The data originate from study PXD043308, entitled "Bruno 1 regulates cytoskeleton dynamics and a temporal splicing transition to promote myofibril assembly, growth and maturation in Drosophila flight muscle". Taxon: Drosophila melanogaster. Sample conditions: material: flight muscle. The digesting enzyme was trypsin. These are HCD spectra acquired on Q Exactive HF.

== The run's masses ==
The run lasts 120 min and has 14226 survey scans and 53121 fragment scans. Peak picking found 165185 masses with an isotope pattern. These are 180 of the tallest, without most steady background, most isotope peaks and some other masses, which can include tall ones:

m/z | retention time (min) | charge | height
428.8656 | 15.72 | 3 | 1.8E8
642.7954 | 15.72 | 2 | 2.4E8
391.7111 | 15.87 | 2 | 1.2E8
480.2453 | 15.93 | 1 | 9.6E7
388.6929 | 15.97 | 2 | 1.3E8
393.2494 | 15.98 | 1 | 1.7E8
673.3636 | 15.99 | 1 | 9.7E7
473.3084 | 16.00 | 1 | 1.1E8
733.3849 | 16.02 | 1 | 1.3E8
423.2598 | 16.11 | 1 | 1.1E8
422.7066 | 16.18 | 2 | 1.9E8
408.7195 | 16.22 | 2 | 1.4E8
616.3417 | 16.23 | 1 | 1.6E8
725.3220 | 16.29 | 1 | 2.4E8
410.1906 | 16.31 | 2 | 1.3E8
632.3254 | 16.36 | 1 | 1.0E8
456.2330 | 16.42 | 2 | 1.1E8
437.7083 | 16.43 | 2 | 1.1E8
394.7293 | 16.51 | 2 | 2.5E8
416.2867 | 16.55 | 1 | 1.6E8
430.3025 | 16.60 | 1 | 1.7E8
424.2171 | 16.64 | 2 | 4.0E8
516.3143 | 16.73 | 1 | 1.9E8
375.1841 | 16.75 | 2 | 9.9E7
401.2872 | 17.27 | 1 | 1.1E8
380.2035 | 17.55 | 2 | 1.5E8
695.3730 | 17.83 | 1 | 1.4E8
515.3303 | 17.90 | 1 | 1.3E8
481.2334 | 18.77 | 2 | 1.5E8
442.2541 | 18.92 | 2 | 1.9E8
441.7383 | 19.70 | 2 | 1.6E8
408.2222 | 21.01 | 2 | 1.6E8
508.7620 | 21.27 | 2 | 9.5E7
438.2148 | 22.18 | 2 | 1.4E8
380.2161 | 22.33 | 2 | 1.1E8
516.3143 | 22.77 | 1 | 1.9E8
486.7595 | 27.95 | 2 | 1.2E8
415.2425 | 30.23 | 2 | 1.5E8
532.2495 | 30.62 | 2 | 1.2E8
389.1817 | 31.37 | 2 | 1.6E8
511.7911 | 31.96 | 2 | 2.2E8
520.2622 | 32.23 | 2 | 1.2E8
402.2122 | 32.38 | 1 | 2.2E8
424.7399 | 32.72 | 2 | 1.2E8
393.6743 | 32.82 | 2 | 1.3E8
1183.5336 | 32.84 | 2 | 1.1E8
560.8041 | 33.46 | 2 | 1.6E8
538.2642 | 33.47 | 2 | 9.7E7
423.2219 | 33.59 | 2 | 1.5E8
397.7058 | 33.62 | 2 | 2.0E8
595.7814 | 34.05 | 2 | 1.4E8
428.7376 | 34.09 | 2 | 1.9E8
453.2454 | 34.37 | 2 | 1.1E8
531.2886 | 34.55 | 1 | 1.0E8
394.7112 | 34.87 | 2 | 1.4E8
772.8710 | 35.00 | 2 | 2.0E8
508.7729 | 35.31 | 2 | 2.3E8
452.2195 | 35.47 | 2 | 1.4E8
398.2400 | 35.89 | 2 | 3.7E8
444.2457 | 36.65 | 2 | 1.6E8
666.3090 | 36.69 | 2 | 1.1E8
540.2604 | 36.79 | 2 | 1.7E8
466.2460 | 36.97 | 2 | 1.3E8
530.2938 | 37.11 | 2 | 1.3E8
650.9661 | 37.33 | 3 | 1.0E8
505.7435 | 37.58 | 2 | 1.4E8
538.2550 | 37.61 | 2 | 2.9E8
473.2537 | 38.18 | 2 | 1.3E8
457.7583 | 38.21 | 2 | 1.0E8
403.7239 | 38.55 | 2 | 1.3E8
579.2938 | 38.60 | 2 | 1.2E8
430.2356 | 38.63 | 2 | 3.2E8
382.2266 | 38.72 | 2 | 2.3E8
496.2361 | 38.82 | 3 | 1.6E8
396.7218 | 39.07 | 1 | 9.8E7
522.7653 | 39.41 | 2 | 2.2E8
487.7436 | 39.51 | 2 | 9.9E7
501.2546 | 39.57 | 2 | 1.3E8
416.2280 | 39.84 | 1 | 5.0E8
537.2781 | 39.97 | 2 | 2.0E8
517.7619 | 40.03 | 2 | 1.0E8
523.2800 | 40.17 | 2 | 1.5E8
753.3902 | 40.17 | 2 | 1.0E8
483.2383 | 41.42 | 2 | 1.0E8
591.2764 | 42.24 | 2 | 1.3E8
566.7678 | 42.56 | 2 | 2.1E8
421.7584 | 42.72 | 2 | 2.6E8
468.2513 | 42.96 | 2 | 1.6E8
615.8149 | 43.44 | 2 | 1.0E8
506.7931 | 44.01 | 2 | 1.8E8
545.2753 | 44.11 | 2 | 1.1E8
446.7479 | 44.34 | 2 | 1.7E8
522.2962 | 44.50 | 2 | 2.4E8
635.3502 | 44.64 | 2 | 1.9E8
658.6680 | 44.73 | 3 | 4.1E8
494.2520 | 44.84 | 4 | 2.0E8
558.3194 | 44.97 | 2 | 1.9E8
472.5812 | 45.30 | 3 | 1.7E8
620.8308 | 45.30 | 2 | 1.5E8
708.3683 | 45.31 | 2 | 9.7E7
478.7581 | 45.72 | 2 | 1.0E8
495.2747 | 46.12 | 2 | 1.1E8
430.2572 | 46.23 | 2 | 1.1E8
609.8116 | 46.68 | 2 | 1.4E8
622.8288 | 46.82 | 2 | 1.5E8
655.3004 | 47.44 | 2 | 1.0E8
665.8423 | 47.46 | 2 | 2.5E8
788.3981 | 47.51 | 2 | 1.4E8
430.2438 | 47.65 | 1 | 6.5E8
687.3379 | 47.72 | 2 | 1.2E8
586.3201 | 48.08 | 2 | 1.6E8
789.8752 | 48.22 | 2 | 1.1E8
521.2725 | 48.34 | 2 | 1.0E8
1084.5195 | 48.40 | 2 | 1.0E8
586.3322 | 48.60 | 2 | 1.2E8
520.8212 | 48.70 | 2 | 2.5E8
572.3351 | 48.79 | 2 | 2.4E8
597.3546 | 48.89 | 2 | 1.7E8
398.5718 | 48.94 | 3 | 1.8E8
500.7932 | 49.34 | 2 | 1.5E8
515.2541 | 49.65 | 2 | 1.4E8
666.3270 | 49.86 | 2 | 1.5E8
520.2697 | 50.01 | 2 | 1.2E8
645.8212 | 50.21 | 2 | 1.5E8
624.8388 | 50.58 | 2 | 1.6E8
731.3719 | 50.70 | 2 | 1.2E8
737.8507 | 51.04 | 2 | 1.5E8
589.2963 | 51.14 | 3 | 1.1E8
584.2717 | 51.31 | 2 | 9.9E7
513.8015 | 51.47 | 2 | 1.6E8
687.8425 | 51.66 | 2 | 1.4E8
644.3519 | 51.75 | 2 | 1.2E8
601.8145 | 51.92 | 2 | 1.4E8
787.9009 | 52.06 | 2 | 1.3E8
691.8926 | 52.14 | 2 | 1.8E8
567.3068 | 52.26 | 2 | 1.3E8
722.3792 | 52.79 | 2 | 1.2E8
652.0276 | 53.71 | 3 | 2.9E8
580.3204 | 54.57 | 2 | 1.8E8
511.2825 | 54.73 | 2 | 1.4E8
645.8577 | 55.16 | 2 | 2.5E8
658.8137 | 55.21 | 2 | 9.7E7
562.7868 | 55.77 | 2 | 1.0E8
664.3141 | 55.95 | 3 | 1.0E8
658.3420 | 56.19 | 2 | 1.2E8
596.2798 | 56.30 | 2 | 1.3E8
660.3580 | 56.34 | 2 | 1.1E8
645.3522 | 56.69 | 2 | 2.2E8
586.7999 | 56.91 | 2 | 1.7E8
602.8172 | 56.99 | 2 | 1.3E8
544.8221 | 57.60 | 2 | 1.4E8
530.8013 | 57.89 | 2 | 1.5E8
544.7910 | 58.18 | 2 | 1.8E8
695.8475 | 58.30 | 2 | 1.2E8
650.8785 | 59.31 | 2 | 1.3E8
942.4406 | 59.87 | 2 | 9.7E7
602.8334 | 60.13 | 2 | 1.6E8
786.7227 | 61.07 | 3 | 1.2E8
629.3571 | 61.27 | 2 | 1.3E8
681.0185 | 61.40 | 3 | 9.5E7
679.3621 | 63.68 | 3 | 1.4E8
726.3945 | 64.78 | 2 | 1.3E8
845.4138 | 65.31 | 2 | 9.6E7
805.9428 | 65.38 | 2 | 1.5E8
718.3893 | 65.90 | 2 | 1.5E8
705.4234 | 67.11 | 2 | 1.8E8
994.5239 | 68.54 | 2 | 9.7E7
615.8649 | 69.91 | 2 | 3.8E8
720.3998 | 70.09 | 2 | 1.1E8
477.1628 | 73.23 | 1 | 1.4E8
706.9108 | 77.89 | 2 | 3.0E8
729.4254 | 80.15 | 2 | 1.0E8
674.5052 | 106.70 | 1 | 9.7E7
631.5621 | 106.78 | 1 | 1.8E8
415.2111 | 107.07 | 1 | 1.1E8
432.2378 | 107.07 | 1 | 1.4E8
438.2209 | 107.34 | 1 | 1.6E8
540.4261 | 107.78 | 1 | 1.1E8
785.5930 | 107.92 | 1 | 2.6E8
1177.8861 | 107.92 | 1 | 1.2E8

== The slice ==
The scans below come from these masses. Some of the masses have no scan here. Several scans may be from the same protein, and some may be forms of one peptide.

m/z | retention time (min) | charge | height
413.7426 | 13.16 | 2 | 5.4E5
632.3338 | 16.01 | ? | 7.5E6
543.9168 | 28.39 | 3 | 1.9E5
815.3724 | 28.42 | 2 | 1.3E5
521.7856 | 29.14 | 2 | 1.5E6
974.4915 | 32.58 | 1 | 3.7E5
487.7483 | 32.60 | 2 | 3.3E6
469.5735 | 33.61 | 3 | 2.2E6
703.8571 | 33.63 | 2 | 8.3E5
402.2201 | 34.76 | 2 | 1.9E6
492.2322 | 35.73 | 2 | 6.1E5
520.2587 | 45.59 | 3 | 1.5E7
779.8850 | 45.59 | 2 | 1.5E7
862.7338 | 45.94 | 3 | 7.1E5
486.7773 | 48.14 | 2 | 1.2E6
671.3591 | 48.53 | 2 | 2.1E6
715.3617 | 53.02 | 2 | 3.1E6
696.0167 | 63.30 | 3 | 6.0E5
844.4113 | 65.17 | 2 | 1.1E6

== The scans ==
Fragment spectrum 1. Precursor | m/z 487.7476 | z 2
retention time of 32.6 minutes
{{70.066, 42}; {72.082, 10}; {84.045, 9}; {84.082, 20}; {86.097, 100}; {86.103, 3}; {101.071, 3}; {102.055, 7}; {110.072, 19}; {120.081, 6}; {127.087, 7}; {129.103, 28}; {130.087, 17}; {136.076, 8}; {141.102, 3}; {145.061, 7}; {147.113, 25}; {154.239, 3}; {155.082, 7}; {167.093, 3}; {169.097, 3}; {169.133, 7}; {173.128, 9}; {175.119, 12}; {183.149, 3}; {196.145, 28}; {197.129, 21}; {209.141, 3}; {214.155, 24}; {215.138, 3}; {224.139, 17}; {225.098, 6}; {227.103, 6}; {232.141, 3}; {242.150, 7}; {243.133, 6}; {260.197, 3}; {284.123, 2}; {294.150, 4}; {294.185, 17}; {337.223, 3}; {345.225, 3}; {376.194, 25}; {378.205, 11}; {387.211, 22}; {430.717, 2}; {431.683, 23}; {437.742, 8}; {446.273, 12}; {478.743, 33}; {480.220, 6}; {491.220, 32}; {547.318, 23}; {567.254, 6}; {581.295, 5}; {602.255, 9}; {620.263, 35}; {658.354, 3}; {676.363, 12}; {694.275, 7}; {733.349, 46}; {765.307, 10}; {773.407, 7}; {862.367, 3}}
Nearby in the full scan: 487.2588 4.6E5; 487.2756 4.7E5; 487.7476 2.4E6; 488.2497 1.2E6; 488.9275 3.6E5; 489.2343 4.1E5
Top candidate: SGGPETTLGR [firm, 98%]
Protein: Glucosidase 2 subunit beta (GCS2beta, Q9VJD1)
Peak identities:
86.097,imm(L/I)
70.066,imm(P)
478.743,p-H2O++
547.318,y5
387.211,y7++
175.119,y1
446.273,y4
676.363,y6
378.205,y7-H2O++
84.045,imm(E-H2O)
102.055,imm(E)
773.407,y7
145.061,b2
232.141,y2
658.354,y6-H2O
345.225,y3
284.123,internal-GPE
Probable second peptide in the scan: QLLEDSNR, 2+, precursor 487.75. Ions: b2 242.150, y3 376.194, y4 491.220, y5 620.263, y6 733.349

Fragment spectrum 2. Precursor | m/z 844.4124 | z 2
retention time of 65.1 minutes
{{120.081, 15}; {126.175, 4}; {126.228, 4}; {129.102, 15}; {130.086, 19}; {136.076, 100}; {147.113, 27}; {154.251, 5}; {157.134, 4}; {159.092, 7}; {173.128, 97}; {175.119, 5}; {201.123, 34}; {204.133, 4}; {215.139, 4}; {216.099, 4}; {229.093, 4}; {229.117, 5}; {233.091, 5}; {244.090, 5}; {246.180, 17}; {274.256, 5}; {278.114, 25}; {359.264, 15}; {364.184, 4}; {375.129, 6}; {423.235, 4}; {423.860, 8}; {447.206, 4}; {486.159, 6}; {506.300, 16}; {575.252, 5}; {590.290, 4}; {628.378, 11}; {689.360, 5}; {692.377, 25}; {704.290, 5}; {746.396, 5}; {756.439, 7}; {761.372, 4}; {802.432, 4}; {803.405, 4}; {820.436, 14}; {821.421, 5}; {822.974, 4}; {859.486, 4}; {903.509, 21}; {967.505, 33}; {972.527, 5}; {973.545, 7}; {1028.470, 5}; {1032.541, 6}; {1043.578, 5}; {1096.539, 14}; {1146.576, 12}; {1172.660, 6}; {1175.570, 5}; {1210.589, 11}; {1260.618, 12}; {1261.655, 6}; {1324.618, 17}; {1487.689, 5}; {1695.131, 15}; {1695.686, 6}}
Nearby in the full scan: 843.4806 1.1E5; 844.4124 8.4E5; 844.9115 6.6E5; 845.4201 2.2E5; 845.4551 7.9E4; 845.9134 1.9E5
Top candidate: SIYNNEFQWM(+15.99)LVK [firm, 99%]
Protein: GEO13367p1 (Tom6, Q6IGW6)
Peak identities:
136.076,imm(Y)
173.128,a2
201.123,b2
967.505,y7
147.113,y1
278.114,internal-YN
692.377,y5
903.509,y7-CH4SO
130.086,y1-NH3
246.180,y2
506.300,y4
120.081,imm(F)
129.102,y1-H2O
359.264,y3
820.436,y6
1096.539,y8
1210.589,y9
628.378,y5-CH4SO
756.439,y6-CH4SO
159.092,imm(W)
1032.541,y8-CH4SO
1487.689,y11
244.090,internal-NE
704.290,b6-NH3
216.099,internal-NE-CO
803.405,y6-NH3
229.093,internal-NN
447.206,internal-WM(+15.99)L
364.184,b3

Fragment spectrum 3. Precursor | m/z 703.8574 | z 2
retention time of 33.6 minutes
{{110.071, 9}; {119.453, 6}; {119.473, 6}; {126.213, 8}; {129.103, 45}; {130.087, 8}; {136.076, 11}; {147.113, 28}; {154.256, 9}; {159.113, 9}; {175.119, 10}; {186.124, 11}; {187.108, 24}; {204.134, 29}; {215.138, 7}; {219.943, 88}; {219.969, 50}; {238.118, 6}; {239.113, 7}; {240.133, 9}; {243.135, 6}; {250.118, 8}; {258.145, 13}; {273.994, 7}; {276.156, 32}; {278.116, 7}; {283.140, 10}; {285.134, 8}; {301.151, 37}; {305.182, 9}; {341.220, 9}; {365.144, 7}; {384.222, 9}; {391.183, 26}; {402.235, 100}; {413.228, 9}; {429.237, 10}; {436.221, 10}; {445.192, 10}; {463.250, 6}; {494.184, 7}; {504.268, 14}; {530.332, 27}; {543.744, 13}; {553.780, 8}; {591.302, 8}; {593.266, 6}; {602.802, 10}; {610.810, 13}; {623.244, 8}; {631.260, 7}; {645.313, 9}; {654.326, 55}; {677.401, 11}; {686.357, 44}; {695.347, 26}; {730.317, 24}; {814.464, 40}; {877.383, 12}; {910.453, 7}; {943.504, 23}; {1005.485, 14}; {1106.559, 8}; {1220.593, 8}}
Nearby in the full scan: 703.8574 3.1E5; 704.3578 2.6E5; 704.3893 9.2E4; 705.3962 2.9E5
Top candidate: VSNYEHFKPTGK [firm, 99%]
Protein: NADH dehydrogenase [ubiquinone] 1 beta subcomplex subunit 4 (ND-B15, Q6IDF5)
Peak identities:
402.235,y4
654.326,y11++
129.103,y1-H2O
814.464,y7
301.151,b3
204.134,y2
147.113,y1
530.332,y5
695.347,p-NH3++
730.317,b6
187.108,b2
943.504,y8
1005.485,b8
610.810,y10++
877.383,b7
677.401,y6
186.124,y2-H2O
136.076,imm(Y)
283.140,b3-H2O
645.313,y11-H2O++
159.113,a2
110.071,imm(H)
384.222,y4-H2O
413.228,internal-HFK
305.182,y3
285.134,internal-HF
1220.593,y10
130.087,y1-NH3
1106.559,y9
250.118,internal-NY-CO
553.780,y9++
278.116,internal-NY
365.144,internal-SNY
463.250,y8-H2O++
593.266,b5

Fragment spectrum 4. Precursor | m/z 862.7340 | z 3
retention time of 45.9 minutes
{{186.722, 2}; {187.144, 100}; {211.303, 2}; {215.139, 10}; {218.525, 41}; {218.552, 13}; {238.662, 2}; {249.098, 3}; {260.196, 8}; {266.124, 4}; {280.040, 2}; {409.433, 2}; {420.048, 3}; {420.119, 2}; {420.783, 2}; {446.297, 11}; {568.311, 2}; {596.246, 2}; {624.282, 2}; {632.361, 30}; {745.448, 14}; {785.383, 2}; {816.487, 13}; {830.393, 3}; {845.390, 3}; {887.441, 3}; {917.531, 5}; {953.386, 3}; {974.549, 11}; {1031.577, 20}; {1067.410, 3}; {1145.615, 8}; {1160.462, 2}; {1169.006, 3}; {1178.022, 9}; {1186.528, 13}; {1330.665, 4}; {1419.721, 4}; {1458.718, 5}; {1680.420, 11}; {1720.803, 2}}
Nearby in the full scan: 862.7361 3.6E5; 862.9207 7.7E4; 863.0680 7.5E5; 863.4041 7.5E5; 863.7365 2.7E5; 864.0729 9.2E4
Top candidate: TIGNGSAQHADDNC(+57.02)NGGTAIGESVIK [good, 90%]
Protein: Uncharacterized protein, isoform C (Pripl4, Q9VYM7)
Peak identities:
187.144,a2
632.361,y6
1031.577,y11
745.448,y7
816.487,y8
1186.528,y24++
974.549,y10
446.297,y4
215.139,b2
1178.022,y24-NH3++
260.196,y2
1145.615,y12
917.531,y9
266.124,internal-QH
1720.803,y17

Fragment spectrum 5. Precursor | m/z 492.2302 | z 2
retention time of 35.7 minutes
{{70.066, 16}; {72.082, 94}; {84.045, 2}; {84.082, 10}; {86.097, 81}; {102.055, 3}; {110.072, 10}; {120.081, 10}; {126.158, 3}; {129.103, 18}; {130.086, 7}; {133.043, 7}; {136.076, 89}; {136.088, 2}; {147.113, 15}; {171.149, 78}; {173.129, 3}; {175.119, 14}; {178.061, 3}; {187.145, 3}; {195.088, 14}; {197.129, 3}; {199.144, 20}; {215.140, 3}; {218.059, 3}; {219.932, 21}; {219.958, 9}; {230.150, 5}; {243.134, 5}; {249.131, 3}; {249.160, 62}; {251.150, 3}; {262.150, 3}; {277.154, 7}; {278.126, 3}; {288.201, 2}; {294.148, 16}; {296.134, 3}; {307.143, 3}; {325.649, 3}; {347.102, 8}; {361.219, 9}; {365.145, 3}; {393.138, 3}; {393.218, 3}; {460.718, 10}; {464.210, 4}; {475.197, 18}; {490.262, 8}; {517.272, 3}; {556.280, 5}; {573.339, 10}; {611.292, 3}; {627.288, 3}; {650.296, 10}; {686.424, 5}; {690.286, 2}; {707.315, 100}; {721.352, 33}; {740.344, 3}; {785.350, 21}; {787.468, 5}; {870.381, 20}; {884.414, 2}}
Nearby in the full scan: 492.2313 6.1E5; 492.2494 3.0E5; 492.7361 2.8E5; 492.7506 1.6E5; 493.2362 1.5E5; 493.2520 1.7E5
Top candidate: LYGC(+57.02)EVSR [good, 90%]
Protein: Alpha-aminoadipic semialdehyde synthase, mitochondrial (BEST:CK02318, Q6NP53)
Peak identities:
707.315,y6
72.082,imm(V)
136.076,imm(Y)
86.097,imm(L/I)
249.160,a2
870.381,y7
175.119,y1
650.296,y5
361.219,y3
347.102,internal-GC(+57.02)E
490.262,y4
133.043,imm(C(cam))
277.154,b2
102.055,imm(E)
218.059,internal-GC(+57.02)
262.150,y2
325.649,y5++
690.286,y6-NH3
84.045,imm(E-H2O)

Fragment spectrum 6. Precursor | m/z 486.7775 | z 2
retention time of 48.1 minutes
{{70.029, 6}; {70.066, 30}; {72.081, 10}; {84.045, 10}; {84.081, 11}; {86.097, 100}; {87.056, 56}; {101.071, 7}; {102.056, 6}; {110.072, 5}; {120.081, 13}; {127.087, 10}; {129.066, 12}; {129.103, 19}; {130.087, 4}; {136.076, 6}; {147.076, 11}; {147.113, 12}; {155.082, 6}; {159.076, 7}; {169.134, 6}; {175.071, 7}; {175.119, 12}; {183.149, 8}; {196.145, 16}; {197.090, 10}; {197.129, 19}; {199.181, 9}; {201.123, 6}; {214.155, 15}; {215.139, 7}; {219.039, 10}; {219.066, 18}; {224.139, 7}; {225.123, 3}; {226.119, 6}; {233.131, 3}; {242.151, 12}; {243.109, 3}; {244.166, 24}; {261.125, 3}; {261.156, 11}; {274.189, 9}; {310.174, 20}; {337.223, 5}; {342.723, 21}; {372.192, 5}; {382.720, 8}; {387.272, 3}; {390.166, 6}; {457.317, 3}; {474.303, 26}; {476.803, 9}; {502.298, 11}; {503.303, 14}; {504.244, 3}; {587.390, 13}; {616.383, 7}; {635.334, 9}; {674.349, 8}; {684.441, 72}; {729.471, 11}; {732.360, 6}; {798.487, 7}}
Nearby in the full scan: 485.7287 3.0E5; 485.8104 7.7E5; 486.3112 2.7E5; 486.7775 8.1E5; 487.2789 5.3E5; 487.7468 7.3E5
Top candidate: SSNPLSIVR [firm, 99%]
Protein: GEO13367p1 (Tom6, Q6IGW6)
Peak identities:
86.097,imm(L/I)
684.441,y6
87.056,imm(N)
70.066,imm(P)
474.303,y4
342.723,y6++
587.390,y5
175.119,y1
147.076,a2
72.081,imm(V)
274.189,y2
798.487,y7
175.071,b2
387.272,y3

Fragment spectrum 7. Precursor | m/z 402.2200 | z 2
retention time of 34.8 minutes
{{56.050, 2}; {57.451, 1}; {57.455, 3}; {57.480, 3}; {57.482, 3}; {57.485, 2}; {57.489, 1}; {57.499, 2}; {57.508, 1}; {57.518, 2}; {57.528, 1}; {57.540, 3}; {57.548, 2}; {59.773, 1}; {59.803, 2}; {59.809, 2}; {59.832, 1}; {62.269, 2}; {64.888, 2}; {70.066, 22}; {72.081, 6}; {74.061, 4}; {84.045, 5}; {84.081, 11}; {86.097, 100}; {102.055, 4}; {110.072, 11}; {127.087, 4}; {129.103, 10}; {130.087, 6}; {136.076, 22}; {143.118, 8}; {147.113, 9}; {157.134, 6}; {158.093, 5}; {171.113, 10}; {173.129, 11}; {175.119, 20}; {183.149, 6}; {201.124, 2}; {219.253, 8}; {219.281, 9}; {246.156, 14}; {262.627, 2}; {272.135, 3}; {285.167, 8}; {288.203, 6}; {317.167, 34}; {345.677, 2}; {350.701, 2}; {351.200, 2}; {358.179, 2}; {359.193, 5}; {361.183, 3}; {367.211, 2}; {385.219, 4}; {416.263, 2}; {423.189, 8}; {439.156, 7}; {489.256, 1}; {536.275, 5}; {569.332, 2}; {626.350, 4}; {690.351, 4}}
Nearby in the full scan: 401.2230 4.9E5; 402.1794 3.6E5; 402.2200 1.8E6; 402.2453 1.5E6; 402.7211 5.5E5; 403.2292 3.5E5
Top candidate: LGPIM(+15.99)EK [firm, 99%]
Protein: Large ribosomal subunit protein mL54 (mRpL54, Q8T9B2)
Peak identities:
86.097,imm(L/I)
317.167,y5++
70.066,imm(P)
84.081,imm(K-NH3)
129.103,y1-H2O
171.113,b2
147.113,y1
143.118,a2
423.189,y3
285.167,y5-CH4SO++
130.087,y1-NH3
84.045,imm(E-H2O)
359.193,y3-CH4SO
536.275,y4
102.055,imm(E)
626.350,y6-CH4SO
690.351,y6
358.179,internal-PIM(+15.99)
569.332,y5-CH4SO
345.677,y6++

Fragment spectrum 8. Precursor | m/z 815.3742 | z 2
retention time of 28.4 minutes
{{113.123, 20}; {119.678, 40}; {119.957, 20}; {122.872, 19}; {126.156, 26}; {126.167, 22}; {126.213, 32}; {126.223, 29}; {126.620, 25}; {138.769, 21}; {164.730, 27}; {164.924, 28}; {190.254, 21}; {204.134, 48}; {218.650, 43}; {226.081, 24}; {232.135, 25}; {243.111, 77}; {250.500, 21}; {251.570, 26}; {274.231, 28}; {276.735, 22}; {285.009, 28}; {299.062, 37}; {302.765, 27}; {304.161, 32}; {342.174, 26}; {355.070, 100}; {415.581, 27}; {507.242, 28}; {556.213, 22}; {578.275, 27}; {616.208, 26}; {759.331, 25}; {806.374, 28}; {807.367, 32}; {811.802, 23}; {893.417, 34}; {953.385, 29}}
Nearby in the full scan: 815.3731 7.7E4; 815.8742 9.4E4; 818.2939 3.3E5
Top candidate: NQVEEHSEVASSEGK [firm, 99%]
Protein: RE18415p (Dmel\CG5516, Q9VF05)
Peak identities:
243.111,b2
204.134,y2
893.417,y9
953.385,b8
507.242,y5
806.374,y8
578.275,y6
342.174,b3
226.081,b2-NH3

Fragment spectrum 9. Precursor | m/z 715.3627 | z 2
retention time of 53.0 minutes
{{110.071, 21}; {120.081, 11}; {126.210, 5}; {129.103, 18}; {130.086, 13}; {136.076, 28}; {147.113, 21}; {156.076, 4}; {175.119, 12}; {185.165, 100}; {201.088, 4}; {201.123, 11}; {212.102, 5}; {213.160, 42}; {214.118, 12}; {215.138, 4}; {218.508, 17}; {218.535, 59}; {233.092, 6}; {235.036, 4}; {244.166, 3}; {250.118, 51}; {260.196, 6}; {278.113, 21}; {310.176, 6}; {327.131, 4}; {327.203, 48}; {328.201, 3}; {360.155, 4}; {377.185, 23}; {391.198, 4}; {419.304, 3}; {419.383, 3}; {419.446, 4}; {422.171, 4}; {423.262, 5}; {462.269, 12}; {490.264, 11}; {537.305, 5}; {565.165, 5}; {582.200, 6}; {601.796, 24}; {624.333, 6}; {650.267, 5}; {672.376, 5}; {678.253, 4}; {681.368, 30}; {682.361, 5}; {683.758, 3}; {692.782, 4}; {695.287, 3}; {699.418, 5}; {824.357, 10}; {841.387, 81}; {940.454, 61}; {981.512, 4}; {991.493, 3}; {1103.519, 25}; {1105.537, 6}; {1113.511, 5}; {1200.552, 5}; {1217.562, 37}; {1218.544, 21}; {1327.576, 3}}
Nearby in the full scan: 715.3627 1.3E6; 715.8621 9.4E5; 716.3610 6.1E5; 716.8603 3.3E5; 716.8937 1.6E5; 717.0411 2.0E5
Top candidate: LVNYVC(+57.02)GSNYLK [firm, 99%]
Protein: Large ribosomal subunit protein mL54 (mRpL54, Q8T9B2)
Peak identities:
185.165,a2
841.387,y7
940.454,y8
250.118,internal-NY-CO
327.203,b3
213.160,b2
1217.562,y10
136.076,imm(Y)
1103.519,y9
377.185,internal-VNY
278.113,internal-NY
147.113,y1
129.103,y1-H2O
130.086,y1-NH3
214.118,internal-VN
462.269,a4
490.264,b4
824.357,y7-NH3
624.333,y5
260.196,y2
310.176,b3-NH3
423.262,y3
537.305,y4
391.198,internal-NYL

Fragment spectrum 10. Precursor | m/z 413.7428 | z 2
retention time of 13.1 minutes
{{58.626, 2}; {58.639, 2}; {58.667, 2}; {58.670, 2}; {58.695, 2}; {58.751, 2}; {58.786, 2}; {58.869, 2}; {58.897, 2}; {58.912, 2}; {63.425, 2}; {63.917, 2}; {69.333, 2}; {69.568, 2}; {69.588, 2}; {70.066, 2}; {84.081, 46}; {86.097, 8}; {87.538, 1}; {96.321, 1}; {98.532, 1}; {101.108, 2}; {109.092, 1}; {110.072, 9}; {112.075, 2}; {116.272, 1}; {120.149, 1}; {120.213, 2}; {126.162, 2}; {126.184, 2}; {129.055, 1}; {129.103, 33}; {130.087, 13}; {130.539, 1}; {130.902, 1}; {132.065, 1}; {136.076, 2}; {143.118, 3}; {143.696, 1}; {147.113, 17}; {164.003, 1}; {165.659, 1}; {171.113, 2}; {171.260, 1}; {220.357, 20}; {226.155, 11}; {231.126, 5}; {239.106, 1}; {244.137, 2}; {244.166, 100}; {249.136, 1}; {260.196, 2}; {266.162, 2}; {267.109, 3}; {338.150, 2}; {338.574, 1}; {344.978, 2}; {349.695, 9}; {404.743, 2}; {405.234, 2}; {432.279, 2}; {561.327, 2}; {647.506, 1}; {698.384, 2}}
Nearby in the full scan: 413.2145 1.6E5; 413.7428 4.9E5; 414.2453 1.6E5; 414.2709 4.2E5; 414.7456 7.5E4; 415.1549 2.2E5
Top candidate: KHEATLK [firm, 98%]
Protein: NADH dehydrogenase [ubiquinone] 1 beta subcomplex subunit 4 (ND-B15, Q6IDF5)
Peak identities:
84.081,imm(K-NH3)
129.103,y1-H2O
147.113,y1
130.087,y1-NH3
110.072,imm(H)
349.695,y6++
86.097,imm(L/I)
432.279,y4
561.327,y5
698.384,y6
101.108,a1
260.196,y2
266.162,b2
404.743,p-H2O++
405.234,p-NH3++
249.136,b2-NH3

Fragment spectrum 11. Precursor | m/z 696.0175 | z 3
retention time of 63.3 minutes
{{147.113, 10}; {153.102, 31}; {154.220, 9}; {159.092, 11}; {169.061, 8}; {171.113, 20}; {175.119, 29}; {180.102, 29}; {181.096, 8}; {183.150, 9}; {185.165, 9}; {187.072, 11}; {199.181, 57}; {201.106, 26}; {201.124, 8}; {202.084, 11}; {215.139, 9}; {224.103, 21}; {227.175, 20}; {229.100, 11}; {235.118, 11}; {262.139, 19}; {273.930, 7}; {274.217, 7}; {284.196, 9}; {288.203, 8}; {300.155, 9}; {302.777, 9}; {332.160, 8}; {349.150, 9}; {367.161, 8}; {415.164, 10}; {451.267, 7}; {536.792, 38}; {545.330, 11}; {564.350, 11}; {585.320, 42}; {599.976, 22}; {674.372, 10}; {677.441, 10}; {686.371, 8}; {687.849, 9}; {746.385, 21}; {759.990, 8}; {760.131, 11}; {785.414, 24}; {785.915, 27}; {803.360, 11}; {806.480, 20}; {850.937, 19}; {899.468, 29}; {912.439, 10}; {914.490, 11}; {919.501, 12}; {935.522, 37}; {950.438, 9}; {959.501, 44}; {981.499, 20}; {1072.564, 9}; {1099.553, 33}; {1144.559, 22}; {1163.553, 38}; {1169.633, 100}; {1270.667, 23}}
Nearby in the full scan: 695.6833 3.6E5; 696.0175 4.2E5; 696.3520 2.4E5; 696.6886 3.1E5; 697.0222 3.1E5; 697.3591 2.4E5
Top candidate: EGTPMGELTPHEEILYLR via the M+1 peak [firm, 99%]
Protein: Transport and Golgi organization protein 11 (Tango11, Q961C9)
Peak identities:
1169.633,y9
585.320,y9++
536.792,y8++
935.522,y7
175.119,y1
899.468,y15++
785.915,y13++ isotope
785.414,y13++
599.976,y15+++
806.480,y6
850.937,y14++
564.350,y4
187.072,b2
415.164,internal-PMGE
677.441,y5
300.155,internal-GEL
288.203,y2
169.061,b2-H2O
367.161,b4-H2O
451.267,y3

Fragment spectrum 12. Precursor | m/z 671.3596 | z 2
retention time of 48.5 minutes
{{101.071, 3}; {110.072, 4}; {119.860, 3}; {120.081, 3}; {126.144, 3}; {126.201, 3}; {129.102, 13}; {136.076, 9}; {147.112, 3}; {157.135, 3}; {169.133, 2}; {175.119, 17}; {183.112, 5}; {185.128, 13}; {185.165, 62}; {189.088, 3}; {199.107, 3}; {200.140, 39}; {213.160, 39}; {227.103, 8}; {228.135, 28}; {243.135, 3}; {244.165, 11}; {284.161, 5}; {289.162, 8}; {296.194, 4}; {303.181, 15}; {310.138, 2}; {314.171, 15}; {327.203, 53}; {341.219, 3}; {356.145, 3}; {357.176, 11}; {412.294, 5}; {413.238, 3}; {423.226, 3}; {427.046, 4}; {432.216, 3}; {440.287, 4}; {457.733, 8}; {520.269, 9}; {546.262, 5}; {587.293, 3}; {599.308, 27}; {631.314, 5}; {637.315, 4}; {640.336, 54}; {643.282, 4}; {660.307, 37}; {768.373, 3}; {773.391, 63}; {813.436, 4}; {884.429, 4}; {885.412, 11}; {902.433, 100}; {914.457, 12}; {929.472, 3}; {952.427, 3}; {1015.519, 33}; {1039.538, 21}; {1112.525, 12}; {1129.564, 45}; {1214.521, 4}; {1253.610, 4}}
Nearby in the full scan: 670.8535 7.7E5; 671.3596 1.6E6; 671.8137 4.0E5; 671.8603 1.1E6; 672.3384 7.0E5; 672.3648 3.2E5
Top candidate: VLNIEINNEQR [firm, 99%]
Protein: Transport and Golgi organization protein 11 (Tango11, Q961C9)
Peak identities:
902.433,y7
773.391,y6
185.165,a2
327.203,b3
1129.564,y9
200.140,internal-LN-CO
213.160,b2
660.307,y5
1015.519,y8
228.135,internal-LN
1039.538,b9
175.119,y1
303.181,y2
1112.525,y9-NH3
357.176,internal-NIE
885.412,y7-NH3
412.294,a4
546.262,y4
643.282,y5-NH3
440.287,b4
884.429,y7-H2O
432.216,y3
101.071,imm(Q)
341.219,internal-LNI
243.135,internal-IE

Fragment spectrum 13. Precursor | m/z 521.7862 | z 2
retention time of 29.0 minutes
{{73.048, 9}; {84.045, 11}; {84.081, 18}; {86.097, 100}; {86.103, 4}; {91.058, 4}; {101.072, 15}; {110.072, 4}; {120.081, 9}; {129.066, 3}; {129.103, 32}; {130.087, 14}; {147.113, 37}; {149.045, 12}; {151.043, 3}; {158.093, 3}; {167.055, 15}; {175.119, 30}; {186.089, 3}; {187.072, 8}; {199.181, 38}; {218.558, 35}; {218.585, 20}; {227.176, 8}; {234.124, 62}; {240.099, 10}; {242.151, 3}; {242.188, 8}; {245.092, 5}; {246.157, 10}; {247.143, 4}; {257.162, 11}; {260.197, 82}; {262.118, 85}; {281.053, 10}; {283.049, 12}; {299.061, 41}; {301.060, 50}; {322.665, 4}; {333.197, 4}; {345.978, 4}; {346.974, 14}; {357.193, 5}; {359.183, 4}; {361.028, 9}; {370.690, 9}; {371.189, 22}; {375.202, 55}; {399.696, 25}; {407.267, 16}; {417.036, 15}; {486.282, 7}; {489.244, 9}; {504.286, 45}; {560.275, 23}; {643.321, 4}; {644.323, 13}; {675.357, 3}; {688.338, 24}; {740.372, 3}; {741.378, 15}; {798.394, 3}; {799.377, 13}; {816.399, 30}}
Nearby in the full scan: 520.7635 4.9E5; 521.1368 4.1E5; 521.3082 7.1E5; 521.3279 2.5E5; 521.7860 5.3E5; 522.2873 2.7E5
Top candidate: LIQQANEAR [firm, 99%]
Protein: Glucosidase 2 subunit beta (GCS2beta, Q9VJD1)
Peak identities:
86.097,imm(L/I)
375.202,y3
199.181,a2
816.399,y7
175.119,y1
399.696,y7-H2O++
688.338,y6
560.275,y5
101.072,imm(Q)
799.377,y7-NH3
84.045,imm(E-H2O)
246.157,y2
489.244,y4
227.176,b2
357.193,y3-H2O
798.394,y7-H2O
158.093,y1-NH3

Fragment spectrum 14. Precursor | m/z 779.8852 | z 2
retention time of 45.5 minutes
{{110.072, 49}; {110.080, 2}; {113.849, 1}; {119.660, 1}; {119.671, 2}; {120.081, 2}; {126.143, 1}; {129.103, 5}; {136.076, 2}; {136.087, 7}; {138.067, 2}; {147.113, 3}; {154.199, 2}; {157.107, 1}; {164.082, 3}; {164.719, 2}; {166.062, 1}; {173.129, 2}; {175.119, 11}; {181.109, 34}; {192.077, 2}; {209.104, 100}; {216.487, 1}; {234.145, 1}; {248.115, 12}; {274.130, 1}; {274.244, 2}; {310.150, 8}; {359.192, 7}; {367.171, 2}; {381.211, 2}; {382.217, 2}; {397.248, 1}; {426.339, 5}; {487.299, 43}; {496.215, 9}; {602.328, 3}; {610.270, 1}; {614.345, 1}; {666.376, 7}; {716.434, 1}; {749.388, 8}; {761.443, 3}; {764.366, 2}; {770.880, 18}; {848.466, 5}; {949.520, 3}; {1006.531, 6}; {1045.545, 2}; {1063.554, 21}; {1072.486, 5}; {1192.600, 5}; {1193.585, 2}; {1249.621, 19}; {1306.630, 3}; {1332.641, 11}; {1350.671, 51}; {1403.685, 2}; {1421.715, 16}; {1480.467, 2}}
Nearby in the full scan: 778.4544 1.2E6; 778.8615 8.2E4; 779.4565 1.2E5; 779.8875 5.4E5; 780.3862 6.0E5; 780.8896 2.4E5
Top candidate: HATGEGGTVFDAGLAR [firm, 99%]
Protein: NADH dehydrogenase [ubiquinone] 1 beta subcomplex subunit 4 (ND-B15, Q6IDF5)
Peak identities:
209.104,b2
1350.671,y14
110.072,imm(H)
487.299,y5
181.109,a2
1063.554,y11
1249.621,y13
770.880,p-H2O++
1421.715,y15
1332.641,y14-H2O
175.119,y1
496.215,b5
310.150,b3
749.388,y7
1006.531,y10
848.466,y8
1192.600,y12
1072.486,b11
602.328,y6
949.520,y9
120.081,imm(F)
367.171,b4
1045.545,y11-H2O
1403.685,y15-H2O
610.270,b7

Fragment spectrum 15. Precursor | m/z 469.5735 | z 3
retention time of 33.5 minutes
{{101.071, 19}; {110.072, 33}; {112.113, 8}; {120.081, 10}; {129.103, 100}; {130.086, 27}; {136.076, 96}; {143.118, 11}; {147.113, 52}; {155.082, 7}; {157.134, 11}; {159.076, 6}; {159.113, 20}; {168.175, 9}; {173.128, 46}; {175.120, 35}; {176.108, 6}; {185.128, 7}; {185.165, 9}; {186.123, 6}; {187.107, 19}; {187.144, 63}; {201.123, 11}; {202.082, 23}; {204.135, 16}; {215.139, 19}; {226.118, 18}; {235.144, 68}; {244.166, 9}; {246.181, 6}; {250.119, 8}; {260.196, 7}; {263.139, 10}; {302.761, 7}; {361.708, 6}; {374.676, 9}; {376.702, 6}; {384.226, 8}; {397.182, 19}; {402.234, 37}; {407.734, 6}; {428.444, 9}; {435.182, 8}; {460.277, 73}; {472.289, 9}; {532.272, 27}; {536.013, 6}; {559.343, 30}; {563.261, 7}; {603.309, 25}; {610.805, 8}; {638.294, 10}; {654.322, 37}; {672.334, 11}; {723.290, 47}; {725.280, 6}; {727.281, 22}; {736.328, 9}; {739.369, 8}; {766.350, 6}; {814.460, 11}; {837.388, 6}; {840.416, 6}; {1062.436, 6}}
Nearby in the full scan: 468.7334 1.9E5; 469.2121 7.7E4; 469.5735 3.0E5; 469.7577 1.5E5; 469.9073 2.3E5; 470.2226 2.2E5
Same neutral mass as scan 3, in a different charge state and at about the same time. Shared peaks include scan 3's b2, y1, y2, y4, y7, y10++ and y11++.
Top candidate: VSNYEHFKPTGK [firm, 99%]
Protein: NADH dehydrogenase [ubiquinone] 1 beta subcomplex subunit 4 (ND-B15, Q6IDF5)
Peak identities:
129.103,y1-H2O
136.076,imm(Y)
147.113,y1
402.234,y4
654.322,y11++
110.072,imm(H)
130.086,y1-NH3
159.113,a2
187.107,b2
204.135,y2
814.460,y7
120.081,imm(F)
384.226,y4-H2O
610.805,y10++
186.123,y2-H2O
407.734,y7++

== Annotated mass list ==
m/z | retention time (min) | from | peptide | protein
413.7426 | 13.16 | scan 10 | KHEATLK | ND-B15
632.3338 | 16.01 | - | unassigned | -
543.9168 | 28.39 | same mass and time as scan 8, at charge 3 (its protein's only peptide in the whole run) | NQVEEHSEVASSEGK | RE18415p (Q9VF05) (rests on one peptide)
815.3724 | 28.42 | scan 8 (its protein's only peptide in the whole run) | NQVEEHSEVASSEGK | RE18415p (Q9VF05) (rests on one peptide)
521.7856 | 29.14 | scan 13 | LIQQANEAR | GCS2beta
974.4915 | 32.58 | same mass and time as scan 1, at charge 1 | SGGPETTLGR | GCS2beta
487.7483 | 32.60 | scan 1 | SGGPETTLGR | GCS2beta
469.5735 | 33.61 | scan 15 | VSNYEHFKPTGK | ND-B15
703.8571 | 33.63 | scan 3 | VSNYEHFKPTGK | ND-B15
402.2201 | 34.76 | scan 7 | LGPIM(+15.99)EK | mRpL54
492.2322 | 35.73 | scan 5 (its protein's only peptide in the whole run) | LYGC(+57.02)EVSR | Alpha-aminoadipic semialdehyde synthase, mitochondrial (Q6NP53) (rests on one peptide)
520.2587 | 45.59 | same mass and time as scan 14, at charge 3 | HATGEGGTVFDAGLAR | ND-B15
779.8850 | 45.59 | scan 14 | HATGEGGTVFDAGLAR | ND-B15
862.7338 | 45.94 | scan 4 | TIGNGSAQHADDNC(+57.02)NGGTAIGESVIK | Pripl4
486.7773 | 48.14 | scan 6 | SSNPLSIVR | Tom6
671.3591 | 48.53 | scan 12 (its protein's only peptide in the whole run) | VLNIEINNEQR | Tango11 (rests on one peptide)
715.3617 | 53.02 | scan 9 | LVNYVC(+57.02)GSNYLK | mRpL54
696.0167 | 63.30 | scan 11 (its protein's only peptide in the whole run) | EGTPMGELTPHEEILYLR via the M+1 peak | Tango11 (rests on one peptide)
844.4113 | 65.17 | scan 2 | SIYNNEFQWM(+15.99)LVK | Tom6

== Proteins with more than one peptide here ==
- Scans 1 and 13: 2 peptides of Glucosidase 2 subunit beta (GCS2beta, Q9VJD1). These scans cover residues 387-395 and 460-469 of its 548 residues.
- Scans 2 and 6: 2 peptides of GEO13367p1 (Tom6, Q6IGW6). These scans cover residues 4-25 of its 52 residues.
- Scans 3, 10, 14 and 15: 3 peptides of NADH dehydrogenase [ubiquinone] 1 beta subcomplex subunit 4 (ND-B15, Q6IDF5). These scans cover residues 14-20, 35-50 and 56-67 of its 113 residues.
- Scans 7 and 9: 2 peptides of Large ribosomal subunit protein mL54 (mRpL54, Q8T9B2). These scans cover residues 44-50 and 62-73 of its 132 residues.
- Scans 11 and 12: 2 peptides of Transport and Golgi organization protein 11 (Tango11, Q961C9). These scans cover residues 214-231 and 241-251 of its 277 residues.